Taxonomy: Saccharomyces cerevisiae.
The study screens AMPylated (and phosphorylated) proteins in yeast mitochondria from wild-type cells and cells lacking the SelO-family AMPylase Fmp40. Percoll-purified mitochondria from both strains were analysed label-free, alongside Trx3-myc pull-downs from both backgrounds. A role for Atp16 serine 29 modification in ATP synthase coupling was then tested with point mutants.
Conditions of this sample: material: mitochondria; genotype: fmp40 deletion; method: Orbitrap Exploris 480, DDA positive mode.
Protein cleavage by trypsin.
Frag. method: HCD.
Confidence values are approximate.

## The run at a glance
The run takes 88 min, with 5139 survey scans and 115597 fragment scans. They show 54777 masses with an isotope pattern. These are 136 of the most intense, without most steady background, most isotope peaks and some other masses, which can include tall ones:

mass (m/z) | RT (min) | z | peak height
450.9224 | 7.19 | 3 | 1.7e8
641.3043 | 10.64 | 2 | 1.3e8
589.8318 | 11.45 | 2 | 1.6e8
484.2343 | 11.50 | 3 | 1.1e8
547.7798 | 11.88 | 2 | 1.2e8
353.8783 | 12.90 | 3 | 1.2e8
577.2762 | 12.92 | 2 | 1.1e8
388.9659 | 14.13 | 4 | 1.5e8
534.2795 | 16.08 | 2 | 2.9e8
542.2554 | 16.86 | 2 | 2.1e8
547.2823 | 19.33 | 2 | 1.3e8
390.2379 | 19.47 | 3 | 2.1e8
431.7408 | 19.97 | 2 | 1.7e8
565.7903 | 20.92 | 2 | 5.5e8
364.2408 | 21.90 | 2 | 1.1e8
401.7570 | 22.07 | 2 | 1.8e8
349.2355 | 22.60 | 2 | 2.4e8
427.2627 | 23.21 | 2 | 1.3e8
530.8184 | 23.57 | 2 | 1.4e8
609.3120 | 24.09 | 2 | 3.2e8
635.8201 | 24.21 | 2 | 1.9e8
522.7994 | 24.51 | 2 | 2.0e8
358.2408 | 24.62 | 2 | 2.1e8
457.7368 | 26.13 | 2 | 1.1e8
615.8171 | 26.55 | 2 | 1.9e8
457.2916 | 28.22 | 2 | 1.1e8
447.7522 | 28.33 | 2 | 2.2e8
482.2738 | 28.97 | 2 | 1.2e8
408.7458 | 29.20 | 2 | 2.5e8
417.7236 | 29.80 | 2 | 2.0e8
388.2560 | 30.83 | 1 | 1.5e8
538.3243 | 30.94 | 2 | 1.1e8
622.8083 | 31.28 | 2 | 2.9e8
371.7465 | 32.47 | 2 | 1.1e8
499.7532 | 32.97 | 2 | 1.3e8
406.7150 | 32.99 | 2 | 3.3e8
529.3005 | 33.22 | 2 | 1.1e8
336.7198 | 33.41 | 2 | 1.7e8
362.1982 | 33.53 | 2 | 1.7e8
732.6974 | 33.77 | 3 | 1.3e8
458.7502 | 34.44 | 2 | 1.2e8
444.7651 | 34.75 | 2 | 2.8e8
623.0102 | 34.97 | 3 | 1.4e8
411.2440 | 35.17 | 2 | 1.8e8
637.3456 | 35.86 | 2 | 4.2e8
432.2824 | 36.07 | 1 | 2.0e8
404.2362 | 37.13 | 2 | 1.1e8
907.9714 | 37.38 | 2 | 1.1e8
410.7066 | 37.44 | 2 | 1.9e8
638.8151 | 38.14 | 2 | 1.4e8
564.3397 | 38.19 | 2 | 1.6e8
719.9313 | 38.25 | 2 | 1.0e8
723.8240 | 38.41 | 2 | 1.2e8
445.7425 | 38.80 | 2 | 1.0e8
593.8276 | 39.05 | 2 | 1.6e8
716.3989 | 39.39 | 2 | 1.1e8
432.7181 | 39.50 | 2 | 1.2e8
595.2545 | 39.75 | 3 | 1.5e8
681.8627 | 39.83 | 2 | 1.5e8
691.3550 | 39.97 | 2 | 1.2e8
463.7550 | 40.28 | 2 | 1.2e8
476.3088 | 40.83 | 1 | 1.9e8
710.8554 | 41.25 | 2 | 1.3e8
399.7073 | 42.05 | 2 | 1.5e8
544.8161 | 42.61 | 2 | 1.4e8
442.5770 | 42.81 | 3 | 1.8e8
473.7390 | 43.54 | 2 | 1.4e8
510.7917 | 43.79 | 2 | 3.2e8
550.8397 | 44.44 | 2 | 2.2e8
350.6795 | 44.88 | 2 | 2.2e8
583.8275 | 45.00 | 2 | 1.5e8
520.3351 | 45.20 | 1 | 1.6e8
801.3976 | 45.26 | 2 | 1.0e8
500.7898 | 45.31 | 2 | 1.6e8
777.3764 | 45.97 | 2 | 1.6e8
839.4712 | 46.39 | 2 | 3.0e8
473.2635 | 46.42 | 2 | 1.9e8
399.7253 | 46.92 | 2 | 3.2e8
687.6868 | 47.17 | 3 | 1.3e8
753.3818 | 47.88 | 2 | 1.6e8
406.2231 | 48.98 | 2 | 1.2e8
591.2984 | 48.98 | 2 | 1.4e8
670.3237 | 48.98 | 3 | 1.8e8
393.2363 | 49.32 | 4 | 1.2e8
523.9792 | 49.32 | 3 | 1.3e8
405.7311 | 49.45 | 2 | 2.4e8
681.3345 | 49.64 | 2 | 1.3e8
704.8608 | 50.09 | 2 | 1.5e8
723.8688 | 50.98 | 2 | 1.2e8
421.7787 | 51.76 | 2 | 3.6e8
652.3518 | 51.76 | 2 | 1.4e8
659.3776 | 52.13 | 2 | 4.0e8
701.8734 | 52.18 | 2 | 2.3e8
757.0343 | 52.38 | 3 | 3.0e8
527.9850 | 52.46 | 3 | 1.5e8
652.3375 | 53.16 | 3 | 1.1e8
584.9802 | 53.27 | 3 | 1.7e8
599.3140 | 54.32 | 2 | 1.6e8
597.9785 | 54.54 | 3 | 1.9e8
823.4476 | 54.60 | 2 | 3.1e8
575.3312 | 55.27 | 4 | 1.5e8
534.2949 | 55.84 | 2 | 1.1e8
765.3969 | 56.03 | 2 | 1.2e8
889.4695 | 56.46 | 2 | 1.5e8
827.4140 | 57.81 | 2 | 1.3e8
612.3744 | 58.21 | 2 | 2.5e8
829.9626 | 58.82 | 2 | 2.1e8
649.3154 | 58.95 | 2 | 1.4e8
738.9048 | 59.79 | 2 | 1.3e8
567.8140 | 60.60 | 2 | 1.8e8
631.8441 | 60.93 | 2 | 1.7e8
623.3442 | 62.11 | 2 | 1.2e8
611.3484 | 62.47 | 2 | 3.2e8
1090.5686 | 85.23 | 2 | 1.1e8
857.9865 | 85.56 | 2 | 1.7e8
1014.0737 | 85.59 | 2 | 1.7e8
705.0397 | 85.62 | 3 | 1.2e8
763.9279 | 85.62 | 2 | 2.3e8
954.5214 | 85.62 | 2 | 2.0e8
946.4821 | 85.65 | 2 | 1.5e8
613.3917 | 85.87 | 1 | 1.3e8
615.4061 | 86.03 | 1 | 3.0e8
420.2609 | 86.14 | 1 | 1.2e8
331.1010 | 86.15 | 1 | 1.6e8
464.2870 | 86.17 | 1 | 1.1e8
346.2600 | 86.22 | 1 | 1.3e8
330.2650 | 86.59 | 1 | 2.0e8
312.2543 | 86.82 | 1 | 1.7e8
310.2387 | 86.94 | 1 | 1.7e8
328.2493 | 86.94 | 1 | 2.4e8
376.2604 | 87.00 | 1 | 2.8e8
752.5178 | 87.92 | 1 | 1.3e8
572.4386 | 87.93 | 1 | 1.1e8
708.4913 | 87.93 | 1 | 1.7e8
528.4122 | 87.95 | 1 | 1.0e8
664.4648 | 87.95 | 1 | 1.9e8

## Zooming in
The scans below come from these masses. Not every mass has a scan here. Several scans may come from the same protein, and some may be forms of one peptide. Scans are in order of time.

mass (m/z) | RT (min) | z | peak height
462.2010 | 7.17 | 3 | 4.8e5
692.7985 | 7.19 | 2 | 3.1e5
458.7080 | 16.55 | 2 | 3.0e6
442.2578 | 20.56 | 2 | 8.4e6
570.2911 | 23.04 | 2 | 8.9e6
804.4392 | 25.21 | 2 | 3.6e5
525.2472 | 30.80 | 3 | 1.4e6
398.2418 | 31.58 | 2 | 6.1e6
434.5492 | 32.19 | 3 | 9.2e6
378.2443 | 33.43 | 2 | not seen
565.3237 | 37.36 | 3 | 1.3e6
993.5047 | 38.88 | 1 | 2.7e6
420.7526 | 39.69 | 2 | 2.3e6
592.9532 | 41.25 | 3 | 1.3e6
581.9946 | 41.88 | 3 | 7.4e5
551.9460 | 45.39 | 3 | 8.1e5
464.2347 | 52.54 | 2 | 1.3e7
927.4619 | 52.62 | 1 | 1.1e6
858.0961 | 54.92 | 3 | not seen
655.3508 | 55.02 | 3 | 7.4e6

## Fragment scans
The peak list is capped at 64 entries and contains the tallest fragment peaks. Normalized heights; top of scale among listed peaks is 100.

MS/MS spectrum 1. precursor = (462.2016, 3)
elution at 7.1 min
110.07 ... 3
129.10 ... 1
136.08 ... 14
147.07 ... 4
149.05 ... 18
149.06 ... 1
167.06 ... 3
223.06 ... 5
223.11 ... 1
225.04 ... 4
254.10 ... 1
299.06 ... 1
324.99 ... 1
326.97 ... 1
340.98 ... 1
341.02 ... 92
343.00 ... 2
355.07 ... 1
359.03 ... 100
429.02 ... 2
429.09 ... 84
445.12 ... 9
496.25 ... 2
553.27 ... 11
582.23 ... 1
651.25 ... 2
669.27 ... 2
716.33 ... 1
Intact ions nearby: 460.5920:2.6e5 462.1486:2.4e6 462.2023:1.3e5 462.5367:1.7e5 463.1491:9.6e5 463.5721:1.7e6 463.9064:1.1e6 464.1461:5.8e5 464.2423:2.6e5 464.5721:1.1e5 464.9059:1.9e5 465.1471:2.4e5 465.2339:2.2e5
Match: HDNTGGSYGGTYR 90%
Protein: Cytochrome c peroxidase, mitochondrial (CCP1, P00431)
What each peak is:
imm H	110.07
imm Y	136.08
b5-H2O++	254.10
y4	496.25
y5	553.27
b6	582.23
b7-H2O	651.25
b7	669.27
y6	716.33

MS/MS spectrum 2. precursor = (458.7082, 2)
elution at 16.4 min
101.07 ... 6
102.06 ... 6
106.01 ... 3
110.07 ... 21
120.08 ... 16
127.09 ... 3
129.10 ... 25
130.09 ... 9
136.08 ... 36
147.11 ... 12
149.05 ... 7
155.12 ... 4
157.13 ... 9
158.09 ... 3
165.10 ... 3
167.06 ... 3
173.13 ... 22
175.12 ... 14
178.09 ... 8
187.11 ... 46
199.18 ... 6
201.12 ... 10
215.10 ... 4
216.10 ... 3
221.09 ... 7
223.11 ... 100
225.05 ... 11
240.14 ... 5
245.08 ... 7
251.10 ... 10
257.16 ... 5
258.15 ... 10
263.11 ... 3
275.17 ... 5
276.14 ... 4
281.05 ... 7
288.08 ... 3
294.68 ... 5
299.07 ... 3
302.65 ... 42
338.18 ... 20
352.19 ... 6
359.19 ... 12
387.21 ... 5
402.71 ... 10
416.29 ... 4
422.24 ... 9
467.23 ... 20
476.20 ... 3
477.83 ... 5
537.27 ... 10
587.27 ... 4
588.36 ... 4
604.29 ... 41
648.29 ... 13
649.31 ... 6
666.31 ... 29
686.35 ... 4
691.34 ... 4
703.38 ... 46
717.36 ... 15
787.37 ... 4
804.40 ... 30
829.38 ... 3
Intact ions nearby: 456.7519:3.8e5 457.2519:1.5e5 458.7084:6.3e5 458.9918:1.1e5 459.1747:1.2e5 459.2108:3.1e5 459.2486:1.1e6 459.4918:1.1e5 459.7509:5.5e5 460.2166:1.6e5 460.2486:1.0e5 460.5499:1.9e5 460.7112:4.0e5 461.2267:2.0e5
Match: SYEDFQK 99%
Protein: Cytochrome c peroxidase, mitochondrial (CCP1, P00431)
What each peak is:
imm Q	101.07
imm E	102.06
imm F	120.08
y1-H2O	129.10
y1-NH3	130.09
imm Y	136.08
y1	147.11
a2	223.11
b2	251.10
y2-H2O	257.16
y2-NH3	258.15
y2	275.17
y3	422.24
y4	537.27
y5	666.31
y6	829.38

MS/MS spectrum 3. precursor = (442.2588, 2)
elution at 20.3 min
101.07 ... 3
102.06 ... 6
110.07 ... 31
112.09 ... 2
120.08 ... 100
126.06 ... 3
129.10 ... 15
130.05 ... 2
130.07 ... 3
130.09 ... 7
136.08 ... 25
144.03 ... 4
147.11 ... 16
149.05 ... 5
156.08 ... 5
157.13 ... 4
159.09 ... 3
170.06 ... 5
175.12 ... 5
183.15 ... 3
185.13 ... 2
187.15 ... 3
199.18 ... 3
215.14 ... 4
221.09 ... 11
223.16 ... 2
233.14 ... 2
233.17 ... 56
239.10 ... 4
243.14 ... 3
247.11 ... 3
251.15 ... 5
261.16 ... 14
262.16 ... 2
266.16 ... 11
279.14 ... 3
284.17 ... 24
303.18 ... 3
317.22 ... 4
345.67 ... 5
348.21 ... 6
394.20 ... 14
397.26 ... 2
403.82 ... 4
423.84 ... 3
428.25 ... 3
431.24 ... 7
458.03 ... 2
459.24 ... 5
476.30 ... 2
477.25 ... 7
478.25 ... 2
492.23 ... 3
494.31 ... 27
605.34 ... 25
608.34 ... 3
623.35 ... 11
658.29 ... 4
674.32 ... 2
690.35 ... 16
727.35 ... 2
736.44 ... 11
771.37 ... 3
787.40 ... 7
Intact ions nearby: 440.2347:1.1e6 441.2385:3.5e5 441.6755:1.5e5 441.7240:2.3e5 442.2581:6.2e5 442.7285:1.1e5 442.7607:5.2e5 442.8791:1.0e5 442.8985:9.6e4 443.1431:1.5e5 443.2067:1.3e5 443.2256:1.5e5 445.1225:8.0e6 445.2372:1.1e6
Match: FLEPIHK 99%
Protein: Cytochrome c peroxidase, mitochondrial (CCP1, P00431)
What each peak is:
imm E	102.06
imm H	110.07
imm F	120.08
y1-H2O	129.10
y1-NH3	130.09
y1	147.11
internal LE-CO	215.14
a2	233.17
internal LE	243.14
internal IH	251.15
b2	261.16
y2-H2O	266.16
y2	284.17
y5-H2O++	303.18
internal PIH	348.21
y3	397.26
y4-H2O	476.30
internal EPIH	477.25
y4	494.31
y5-H2O	605.34
y5	623.35
y6	736.44

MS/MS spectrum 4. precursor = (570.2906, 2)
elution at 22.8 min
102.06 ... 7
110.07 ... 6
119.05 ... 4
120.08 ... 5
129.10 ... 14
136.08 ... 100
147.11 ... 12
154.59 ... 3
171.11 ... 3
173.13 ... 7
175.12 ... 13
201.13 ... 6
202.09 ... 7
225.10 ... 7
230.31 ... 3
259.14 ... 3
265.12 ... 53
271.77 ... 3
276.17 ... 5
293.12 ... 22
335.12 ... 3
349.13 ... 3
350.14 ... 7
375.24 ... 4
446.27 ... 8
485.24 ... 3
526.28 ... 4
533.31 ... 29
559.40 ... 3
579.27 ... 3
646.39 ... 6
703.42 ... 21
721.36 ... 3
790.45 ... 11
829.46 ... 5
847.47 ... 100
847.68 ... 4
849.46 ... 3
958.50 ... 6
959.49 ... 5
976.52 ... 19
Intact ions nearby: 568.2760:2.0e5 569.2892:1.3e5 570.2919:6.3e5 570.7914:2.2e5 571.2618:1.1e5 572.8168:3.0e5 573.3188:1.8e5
Match: YEGSGLSAVTR 99%
Protein: Uncharacterized mitochondrial outer membrane protein YDR381C-A (YDR381C-A, Q3E6R5)
What each peak is:
imm E	102.06
imm Y	136.08
internal GL	171.11
internal LS-CO	173.13
y1	175.12
internal LS	201.13
y2-NH3	259.14
a2	265.12
y2	276.17
b2	293.12
b3	350.14
y3	375.24
y4	446.27
y5	533.31
y6	646.39
y7	703.42
y8	790.45
y9-H2O	829.46
y9	847.47
y10-H2O	958.50
y10-NH3	959.49
y10	976.52

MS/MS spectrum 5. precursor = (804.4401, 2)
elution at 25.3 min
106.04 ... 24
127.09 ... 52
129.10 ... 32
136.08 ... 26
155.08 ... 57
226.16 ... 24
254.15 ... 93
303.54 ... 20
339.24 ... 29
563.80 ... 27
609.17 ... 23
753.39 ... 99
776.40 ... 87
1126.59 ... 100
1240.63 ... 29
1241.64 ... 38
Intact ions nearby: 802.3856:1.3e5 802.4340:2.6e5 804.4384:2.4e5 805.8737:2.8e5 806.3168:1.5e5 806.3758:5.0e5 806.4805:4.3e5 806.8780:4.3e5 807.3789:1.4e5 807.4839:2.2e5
Match: GPVINPLYPHEDKK via the M+1 peak 90%
Protein: Glutamyl-tRNA(Gln) amidotransferase subunit A, mitochondrial (HER2, Q03557)
What each peak is:
a2	127.09
y1-H2O	129.10
imm Y	136.08
b2	155.08
a3	226.16
b3	254.15
y9++	563.80
y6	753.39
y9	1126.59
y10	1240.63
y10 iso1	1241.64

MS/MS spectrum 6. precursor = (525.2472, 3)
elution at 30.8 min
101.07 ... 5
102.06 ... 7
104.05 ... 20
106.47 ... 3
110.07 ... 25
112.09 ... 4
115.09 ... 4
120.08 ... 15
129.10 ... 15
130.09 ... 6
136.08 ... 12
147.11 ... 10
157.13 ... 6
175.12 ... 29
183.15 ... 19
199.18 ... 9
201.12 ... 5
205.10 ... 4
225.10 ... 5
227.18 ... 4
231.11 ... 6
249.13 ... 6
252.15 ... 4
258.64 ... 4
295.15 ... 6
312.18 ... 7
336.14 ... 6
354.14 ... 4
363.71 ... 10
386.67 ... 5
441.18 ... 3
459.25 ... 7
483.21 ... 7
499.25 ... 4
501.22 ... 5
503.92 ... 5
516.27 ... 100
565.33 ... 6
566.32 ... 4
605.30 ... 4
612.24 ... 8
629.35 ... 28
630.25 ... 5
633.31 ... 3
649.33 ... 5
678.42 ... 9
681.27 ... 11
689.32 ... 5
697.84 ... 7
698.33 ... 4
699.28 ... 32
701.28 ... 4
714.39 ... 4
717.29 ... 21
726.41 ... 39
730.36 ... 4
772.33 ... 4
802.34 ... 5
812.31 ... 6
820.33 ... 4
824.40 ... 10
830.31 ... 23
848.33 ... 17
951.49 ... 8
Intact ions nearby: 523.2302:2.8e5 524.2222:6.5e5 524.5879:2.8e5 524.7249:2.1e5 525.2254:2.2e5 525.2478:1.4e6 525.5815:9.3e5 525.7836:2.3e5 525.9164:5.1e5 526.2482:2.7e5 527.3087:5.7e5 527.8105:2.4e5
Match: EFSHESMPIGFHR 99%
Protein: Glutamyl-tRNA(Gln) amidotransferase subunit A, mitochondrial (HER2, Q03557)
What each peak is:
a1	102.06
imm M	104.05
imm H	110.07
imm R-NH3	112.09
imm F	120.08
y1	175.12
internal SH	225.10
a2	249.13
y4++	258.64
y2-NH3	295.15
y2	312.18
internal SHE	354.14
y6++	363.71
internal SHES	441.18
y3	459.25
b4-H2O	483.21
y4-NH3	499.25
b4	501.22
y4	516.27
b5-H2O	612.24
y5	629.35
b5	630.25
b6-H2O	699.28
b6	717.29
y6	726.41
a7	820.33
b7-H2O	830.31
b7	848.33

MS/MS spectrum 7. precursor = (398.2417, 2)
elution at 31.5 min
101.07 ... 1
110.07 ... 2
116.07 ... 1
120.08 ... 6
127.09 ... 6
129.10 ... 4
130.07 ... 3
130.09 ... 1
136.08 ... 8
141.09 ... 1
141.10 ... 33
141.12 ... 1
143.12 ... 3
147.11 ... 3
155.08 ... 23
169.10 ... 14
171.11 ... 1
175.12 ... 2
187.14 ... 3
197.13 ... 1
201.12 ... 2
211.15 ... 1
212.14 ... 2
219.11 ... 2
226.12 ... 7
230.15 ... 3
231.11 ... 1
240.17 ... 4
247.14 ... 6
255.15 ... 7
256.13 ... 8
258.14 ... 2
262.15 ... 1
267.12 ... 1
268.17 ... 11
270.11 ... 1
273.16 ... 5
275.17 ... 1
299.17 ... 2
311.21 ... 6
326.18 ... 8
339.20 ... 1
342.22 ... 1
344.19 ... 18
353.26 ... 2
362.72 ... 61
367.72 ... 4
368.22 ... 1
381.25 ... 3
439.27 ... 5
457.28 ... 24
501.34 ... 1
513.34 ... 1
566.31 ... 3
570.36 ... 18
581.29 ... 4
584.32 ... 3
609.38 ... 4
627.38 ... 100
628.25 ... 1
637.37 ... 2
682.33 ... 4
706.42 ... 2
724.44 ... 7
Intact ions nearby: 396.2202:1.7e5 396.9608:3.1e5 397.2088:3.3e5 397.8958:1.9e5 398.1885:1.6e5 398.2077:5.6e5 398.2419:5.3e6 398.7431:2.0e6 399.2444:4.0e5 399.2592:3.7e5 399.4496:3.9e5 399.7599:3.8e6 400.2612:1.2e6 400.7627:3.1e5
Match: LGPAVNPK 85% or other 15%
Protein: Uncharacterized protein YLR460C (YLR460C, P54007)
What each peak is:
y1-H2O	129.10
y1-NH3	130.09
a2	143.12
y1	147.11
b2	171.11
a3	240.17
b3	268.17
a4	311.21
b4	339.20
y4-H2O	439.27
y4	457.28

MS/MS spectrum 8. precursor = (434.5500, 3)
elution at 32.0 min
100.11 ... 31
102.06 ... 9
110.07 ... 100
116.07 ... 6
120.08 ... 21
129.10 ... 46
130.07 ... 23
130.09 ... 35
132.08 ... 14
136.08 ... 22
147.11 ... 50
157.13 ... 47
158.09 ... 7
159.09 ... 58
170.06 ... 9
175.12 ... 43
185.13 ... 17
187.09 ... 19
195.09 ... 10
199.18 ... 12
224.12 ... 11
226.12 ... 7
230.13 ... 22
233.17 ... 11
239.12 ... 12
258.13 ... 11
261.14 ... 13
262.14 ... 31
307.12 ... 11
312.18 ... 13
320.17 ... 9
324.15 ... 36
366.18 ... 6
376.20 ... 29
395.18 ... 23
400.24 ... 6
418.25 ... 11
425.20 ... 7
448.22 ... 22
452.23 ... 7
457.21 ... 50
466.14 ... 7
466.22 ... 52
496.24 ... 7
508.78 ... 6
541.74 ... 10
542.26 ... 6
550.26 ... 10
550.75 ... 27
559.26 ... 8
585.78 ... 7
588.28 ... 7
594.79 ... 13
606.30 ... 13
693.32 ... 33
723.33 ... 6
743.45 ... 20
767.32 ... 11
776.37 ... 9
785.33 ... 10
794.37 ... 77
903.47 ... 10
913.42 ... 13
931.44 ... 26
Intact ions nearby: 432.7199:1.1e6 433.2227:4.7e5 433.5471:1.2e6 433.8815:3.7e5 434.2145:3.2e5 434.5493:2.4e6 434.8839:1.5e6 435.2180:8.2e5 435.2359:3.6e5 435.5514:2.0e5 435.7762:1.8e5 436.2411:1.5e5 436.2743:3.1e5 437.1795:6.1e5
Match: LAWHTSGTWDK 99%
Protein: Cytochrome c peroxidase, mitochondrial (CCP1, P00431)
What each peak is:
imm H	110.07
y1-H2O	129.10
y1-NH3	130.09
y1	147.11
a2	157.13
imm W	159.09
b2	185.13
internal AW-CO	230.13
internal HT	239.12
internal AW	258.13
y2	262.14
internal WH	324.15
internal AWH	395.18
internal WHT	425.20
y3	448.22
y8-H2O++	457.21
y8++	466.22
y9-H2O++	550.26
y9-NH3++	550.75
y9++	559.26
y10-H2O++	585.78
y5-H2O	588.28
y10++	594.79
y5	606.30
y6	693.32
y7-H2O	776.37
y7	794.37
y8-H2O	913.42
y8	931.44

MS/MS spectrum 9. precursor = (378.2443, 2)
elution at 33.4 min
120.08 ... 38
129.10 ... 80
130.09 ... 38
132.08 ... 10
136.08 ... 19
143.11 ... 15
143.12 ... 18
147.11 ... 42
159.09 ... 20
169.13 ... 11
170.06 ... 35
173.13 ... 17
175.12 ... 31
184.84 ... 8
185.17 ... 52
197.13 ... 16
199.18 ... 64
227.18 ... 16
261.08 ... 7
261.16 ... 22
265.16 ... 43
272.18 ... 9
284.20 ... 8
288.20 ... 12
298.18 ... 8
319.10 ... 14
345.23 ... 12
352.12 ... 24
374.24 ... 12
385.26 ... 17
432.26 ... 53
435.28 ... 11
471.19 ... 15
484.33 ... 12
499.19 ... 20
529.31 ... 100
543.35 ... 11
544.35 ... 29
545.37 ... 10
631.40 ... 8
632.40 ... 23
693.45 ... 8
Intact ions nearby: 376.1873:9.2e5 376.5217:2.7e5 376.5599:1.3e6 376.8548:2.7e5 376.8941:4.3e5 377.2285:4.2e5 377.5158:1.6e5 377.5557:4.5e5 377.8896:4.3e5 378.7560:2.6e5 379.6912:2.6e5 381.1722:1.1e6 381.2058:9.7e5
Match: LLPSLGR 35% or other 65%
Protein: Cytochrome c peroxidase, mitochondrial (CCP1, P00431), if the peptide is right
What each peak is:
y1	175.12
a2	199.18
b2	227.18
y5++	265.16
internal LPS	298.18
y3	345.23
y4	432.26
y5	529.31

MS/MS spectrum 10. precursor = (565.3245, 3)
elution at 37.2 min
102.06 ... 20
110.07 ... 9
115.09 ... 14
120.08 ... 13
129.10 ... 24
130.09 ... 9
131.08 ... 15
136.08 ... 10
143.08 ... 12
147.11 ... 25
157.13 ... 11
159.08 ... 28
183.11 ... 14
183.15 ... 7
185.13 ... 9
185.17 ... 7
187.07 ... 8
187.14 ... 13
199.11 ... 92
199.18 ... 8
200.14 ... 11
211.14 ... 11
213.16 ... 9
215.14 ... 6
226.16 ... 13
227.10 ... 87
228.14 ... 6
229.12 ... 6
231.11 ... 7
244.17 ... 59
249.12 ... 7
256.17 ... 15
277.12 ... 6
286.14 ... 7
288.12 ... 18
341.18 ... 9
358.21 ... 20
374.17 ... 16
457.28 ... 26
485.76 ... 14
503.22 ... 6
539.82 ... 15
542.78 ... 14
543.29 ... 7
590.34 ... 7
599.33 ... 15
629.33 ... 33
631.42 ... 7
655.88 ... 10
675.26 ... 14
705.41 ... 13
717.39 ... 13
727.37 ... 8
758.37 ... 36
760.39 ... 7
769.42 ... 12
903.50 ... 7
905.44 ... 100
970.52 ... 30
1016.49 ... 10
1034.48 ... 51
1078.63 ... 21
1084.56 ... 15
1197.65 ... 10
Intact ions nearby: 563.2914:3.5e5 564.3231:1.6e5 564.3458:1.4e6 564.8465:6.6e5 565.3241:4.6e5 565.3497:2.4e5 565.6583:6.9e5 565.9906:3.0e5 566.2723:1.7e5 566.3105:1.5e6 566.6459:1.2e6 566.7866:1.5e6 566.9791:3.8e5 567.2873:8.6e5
Match: AALASTTPLVHVASVEK 85% or other 15%
Protein: Cytochrome c peroxidase, mitochondrial (CCP1, P00431)
What each peak is:
imm E	102.06
imm H	110.07
a2	115.09
y1-H2O	129.10
y1-NH3	130.09
b2	143.08
y1	147.11
b3	256.17
y10++	539.82
y11++	590.34
y7	769.42
y10	1078.63

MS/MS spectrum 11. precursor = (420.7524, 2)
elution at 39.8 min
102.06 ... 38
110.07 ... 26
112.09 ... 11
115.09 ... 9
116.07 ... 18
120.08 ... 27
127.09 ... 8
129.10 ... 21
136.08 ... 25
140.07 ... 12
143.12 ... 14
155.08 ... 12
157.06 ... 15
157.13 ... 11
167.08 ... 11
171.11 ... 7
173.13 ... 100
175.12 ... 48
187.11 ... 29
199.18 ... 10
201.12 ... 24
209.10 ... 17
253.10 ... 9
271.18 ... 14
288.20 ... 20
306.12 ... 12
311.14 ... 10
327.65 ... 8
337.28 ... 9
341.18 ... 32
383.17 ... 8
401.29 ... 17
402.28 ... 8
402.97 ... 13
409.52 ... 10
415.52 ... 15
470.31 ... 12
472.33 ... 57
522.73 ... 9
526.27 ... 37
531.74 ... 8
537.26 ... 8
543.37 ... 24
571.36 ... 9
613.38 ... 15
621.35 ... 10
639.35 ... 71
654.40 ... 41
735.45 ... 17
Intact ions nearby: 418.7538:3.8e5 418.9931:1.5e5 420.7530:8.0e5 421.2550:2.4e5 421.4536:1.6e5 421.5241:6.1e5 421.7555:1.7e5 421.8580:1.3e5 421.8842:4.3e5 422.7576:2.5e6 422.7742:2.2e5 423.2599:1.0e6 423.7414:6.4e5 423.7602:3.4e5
Match: no confident match

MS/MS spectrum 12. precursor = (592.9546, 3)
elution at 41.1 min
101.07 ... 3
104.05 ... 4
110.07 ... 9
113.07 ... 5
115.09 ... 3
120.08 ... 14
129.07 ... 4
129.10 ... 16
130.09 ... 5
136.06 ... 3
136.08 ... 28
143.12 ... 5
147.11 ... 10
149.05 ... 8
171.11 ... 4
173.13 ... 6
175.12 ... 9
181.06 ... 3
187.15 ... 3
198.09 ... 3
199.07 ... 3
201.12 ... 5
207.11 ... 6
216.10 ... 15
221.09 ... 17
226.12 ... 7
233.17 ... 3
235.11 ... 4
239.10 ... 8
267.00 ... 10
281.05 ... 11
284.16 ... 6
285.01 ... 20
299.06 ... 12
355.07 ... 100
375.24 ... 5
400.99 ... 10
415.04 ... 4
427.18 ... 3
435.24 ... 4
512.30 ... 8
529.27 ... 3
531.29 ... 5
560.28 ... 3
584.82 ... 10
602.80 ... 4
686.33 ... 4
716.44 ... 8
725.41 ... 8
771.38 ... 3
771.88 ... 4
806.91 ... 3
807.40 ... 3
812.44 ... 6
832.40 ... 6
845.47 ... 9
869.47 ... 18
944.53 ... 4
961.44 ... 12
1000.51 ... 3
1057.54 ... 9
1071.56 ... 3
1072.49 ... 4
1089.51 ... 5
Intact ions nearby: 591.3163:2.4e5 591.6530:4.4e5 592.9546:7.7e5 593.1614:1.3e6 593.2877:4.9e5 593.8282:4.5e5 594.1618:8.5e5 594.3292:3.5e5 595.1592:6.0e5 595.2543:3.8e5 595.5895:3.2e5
Match: TNLDEFGMGSGGVHSIR 99%
Protein: Glutamyl-tRNA(Gln) amidotransferase subunit A, mitochondrial (HER2, Q03557)
What each peak is:
imm M	104.05
imm H	110.07
imm F	120.08
y1	175.12
b2-H2O	198.09
b2-NH3	199.07
b2	216.10
y3	375.24
b4-NH3	427.18
y9++	435.24
y4	512.30
y11++	529.27
y12++	602.80
y7	725.41
y8	812.44
y9	869.47
y10	1000.51
y11	1057.54

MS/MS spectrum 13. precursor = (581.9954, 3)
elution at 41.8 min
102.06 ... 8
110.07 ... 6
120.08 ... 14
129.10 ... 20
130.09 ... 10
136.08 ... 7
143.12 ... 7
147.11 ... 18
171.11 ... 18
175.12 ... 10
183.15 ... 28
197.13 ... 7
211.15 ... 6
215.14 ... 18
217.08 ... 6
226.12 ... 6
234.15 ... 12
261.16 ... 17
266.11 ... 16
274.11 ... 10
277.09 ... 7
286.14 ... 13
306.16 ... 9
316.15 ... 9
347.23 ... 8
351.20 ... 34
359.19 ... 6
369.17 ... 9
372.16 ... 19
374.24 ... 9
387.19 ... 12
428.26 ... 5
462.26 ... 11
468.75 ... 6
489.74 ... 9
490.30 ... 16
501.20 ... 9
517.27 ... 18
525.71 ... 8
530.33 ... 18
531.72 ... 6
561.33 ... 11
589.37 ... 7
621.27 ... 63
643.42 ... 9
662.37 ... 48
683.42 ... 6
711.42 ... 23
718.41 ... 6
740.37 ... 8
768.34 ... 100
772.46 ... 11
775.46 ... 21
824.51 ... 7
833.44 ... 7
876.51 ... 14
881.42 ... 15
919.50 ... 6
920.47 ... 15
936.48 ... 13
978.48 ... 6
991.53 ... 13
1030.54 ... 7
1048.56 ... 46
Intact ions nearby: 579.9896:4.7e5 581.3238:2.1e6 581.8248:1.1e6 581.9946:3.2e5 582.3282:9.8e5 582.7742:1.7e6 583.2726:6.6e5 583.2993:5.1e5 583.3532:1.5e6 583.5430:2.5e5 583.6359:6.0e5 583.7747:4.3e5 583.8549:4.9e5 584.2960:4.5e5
Match: IRQELALSDEVTTIR 90%
Protein: Phosphoenolpyruvate carboxykinase (ATP) (PCK1, P10963)
What each peak is:
imm E	102.06
y1	175.12
y4	490.30
y5	589.37
a6	683.42
b6	711.42
y6	718.41
b7	824.51
y7	833.44
y8	920.47
Likely co-fragmented peptide: IGDTITVDLSK (2+), giving y1 147.11, b2 171.11, y2 234.15, b3 286.14, y3 347.23, b4 387.19, y4 462.26, y5 561.33, y6 662.37, y7 775.46, y8 876.51, y9 991.53, y10 1048.56

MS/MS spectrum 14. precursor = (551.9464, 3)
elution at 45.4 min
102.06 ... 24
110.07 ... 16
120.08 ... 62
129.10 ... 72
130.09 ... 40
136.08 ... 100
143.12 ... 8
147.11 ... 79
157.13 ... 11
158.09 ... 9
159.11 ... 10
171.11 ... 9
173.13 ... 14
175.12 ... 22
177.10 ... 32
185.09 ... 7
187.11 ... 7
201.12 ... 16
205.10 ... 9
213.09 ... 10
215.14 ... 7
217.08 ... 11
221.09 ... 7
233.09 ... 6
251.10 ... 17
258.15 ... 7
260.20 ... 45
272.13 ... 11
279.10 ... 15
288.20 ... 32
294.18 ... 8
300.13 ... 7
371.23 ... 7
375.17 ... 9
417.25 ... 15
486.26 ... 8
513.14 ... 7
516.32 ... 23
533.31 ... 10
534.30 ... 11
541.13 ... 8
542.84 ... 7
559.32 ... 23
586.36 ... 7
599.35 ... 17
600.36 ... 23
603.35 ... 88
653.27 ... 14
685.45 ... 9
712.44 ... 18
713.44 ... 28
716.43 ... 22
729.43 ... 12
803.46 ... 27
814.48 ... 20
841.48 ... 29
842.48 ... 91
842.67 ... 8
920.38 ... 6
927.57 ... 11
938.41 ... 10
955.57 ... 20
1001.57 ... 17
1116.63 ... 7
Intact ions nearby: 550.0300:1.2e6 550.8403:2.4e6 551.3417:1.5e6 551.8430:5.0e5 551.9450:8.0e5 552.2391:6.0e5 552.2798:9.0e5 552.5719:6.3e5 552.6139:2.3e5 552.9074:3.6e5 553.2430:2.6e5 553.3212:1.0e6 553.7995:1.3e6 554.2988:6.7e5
Match: YDMKDPTSLSVELR 99%
Protein: Glutamyl-tRNA(Gln) amidotransferase subunit A, mitochondrial (HER2, Q03557)
What each peak is:
imm E	102.06
imm Y	136.08
y1-NH3	158.09
y1	175.12
a2	251.10
b2	279.10
y2	288.20
internal DMK	375.17
y3	417.25
internal PTSLS	486.26
y4	516.32
y5	603.35
b5	653.27
y6	716.43
y7	803.46
b8-H2O	920.38
b8	938.41
y9	1001.57

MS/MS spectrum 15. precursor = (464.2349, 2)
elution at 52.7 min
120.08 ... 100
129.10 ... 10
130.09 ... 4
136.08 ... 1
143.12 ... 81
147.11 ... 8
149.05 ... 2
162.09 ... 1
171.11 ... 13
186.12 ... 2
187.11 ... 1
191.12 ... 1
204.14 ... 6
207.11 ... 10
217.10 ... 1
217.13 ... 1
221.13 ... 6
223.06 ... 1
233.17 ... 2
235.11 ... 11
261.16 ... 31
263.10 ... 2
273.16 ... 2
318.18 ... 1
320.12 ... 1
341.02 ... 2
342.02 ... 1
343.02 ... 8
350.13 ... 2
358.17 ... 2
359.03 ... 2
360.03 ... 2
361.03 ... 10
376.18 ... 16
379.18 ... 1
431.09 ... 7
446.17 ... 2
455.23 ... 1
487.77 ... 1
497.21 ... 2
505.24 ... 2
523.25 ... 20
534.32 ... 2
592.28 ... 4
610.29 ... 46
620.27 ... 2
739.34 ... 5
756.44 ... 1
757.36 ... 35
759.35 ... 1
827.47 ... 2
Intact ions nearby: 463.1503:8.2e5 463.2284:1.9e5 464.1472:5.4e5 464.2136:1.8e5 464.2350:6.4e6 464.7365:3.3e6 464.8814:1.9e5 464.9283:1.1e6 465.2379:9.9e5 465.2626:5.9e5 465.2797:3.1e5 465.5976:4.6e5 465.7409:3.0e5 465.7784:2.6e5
Match: GLFSFDGGK 99%
Protein: Cytochrome c oxidase assembly factor 6 (COA6, Q3E846)
What each peak is:
imm F	120.08
y1-H2O	129.10
y1-NH3	130.09
a2	143.12
y1	147.11
b2	171.11
y2-H2O	186.12
y2-NH3	187.11
y2	204.14
internal FS-CO	207.11
internal FS-H2O	217.10
internal FS	235.11
y3	261.16
internal FD	263.10
b3	318.18
internal FDG	320.12
internal SFD	350.13
y4-H2O	358.17
y4	376.18
y7++	379.18
precursor-H2O++	455.23
internal FSFD	497.21
y5-H2O	505.24
y5	523.25
y6-H2O	592.28
y6	610.29
y7-H2O	739.34
y7	757.36

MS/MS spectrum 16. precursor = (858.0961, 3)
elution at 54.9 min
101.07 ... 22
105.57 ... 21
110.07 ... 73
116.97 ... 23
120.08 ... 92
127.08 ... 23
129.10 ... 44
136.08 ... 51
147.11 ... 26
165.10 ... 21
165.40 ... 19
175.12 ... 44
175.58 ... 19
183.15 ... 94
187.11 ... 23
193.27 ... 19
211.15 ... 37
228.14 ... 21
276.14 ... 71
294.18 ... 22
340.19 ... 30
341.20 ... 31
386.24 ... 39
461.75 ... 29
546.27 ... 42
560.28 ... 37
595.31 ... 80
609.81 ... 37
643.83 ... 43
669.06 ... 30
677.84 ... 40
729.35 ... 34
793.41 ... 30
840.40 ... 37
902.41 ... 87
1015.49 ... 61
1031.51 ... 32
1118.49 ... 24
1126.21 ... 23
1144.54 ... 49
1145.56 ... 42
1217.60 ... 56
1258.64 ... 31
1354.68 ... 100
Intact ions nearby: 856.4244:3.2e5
Match: FQIHN(+0.98)GKEYVPIEISEDMVGHK via the M+1 peak 90%
Protein: Small ribosomal subunit protein uS19m (RSM19, P53733)
What each peak is:
imm Q	101.07
imm H	110.07
imm F	120.08
y1-H2O	129.10
imm Y	136.08
y1	147.11
internal PI-CO	183.15
internal PI	211.15
b2	276.14
internal PIE	340.19
y3	341.20
y12++	677.84
y8	902.41
y9	1015.49
y10	1144.54
b10	1217.60
y12	1354.68

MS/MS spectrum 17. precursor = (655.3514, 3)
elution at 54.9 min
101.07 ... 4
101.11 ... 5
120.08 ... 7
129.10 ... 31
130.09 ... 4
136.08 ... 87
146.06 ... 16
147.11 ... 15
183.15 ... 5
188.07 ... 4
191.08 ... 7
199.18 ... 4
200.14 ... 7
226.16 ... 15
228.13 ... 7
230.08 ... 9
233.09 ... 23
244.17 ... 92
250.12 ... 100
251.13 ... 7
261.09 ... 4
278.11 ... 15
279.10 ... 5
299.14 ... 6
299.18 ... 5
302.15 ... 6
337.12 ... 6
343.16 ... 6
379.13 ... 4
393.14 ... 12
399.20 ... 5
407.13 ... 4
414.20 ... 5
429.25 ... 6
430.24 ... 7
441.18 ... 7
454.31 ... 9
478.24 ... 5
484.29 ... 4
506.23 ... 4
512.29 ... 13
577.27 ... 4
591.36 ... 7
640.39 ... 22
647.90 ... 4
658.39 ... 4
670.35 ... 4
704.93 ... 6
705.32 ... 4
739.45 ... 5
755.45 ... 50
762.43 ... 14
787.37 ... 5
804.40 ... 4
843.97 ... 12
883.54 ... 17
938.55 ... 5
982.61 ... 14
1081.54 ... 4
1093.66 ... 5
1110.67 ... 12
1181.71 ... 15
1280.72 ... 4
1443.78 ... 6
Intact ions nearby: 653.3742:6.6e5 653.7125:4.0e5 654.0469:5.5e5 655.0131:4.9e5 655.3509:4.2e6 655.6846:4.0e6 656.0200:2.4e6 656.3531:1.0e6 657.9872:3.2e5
Match: NYYDNLAQVKPGFPIPK 99%
Protein: Uncharacterized mitochondrial outer membrane protein YDR381C-A (YDR381C-A, Q3E6R5)
What each peak is:
imm Q	101.07
imm K	101.11
imm F	120.08
y1-H2O	129.10
y1-NH3	130.09
imm Y	136.08
y1	147.11
internal NL-CO	200.14
y2-H2O	226.16
internal NL	228.13
internal DN	230.08
y2	244.17
a2	250.12
b2-NH3	261.09
b2	278.11
internal YD	279.10
internal NLA	299.18
internal PGF	302.15
internal DNL	343.16
internal YDN	393.14
internal PGFP	399.20
internal DNLA	414.20
internal KPGF	430.24
b3	441.18
y4	454.31
internal YDNL	506.23
internal PGFPI	512.29
y11++	591.36
y12++	647.90
y6	658.39
y13++	704.93
y7	755.45
y14++	762.43
b14++	804.40
y15++	843.97
y8	883.54
y9	982.61
y10-NH3	1093.66
y10	1110.67
y11	1181.71

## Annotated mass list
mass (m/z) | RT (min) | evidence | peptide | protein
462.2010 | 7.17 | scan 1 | HDNTGGSYGGTYR | CCP1
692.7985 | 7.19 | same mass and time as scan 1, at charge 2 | HDNTGGSYGGTYR | CCP1
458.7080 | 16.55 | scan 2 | SYEDFQK | CCP1
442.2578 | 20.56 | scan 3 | FLEPIHK | CCP1
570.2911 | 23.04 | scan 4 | YEGSGLSAVTR | YDR381C-A
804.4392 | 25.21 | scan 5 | GPVINPLYPHEDKK via the M+1 peak | HER2
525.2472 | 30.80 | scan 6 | EFSHESMPIGFHR | HER2
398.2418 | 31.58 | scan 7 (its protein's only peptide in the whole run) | LGPAVNPK | YLR460C (rests on one peptide)
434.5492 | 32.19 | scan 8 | LAWHTSGTWDK | CCP1
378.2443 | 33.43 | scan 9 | LLPSLGR (only a guess) | CCP1, if the peptide is right
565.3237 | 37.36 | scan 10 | AALASTTPLVHVASVEK | CCP1
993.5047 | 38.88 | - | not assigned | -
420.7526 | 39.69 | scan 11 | not assigned | -
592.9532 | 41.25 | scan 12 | TNLDEFGMGSGGVHSIR | HER2
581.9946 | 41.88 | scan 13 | IRQELALSDEVTTIR | PCK1
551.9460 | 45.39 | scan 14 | YDMKDPTSLSVELR | HER2
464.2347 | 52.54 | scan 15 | GLFSFDGGK | COA6
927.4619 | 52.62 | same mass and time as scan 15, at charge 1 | GLFSFDGGK | COA6
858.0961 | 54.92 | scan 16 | FQIHN(+0.98)GKEYVPIEISEDMVGHK via the M+1 peak | RSM19
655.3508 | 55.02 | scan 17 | NYYDNLAQVKPGFPIPK | YDR381C-A

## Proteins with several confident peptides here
- Scans 1, 2, 3, 8 and 10: 5 peptides of Cytochrome c peroxidase, mitochondrial (CCP1, P00431). These scans cover residues 63-79, 82-88, 116-139 and 158-164 of its 361 residues. Scan 9 may belong here too.
- Scans 4 and 17: 2 peptides of Uncharacterized mitochondrial outer membrane protein YDR381C-A (YDR381C-A, Q3E6R5). These scans cover residues 53-69 and 89-99 of its 114 residues.
- Scans 5, 6, 12 and 14: 4 peptides of Glutamyl-tRNA(Gln) amidotransferase subunit A, mitochondrial (HER2, Q03557). These scans cover residues 95-125, 209-222 and 242-254 of its 464 residues.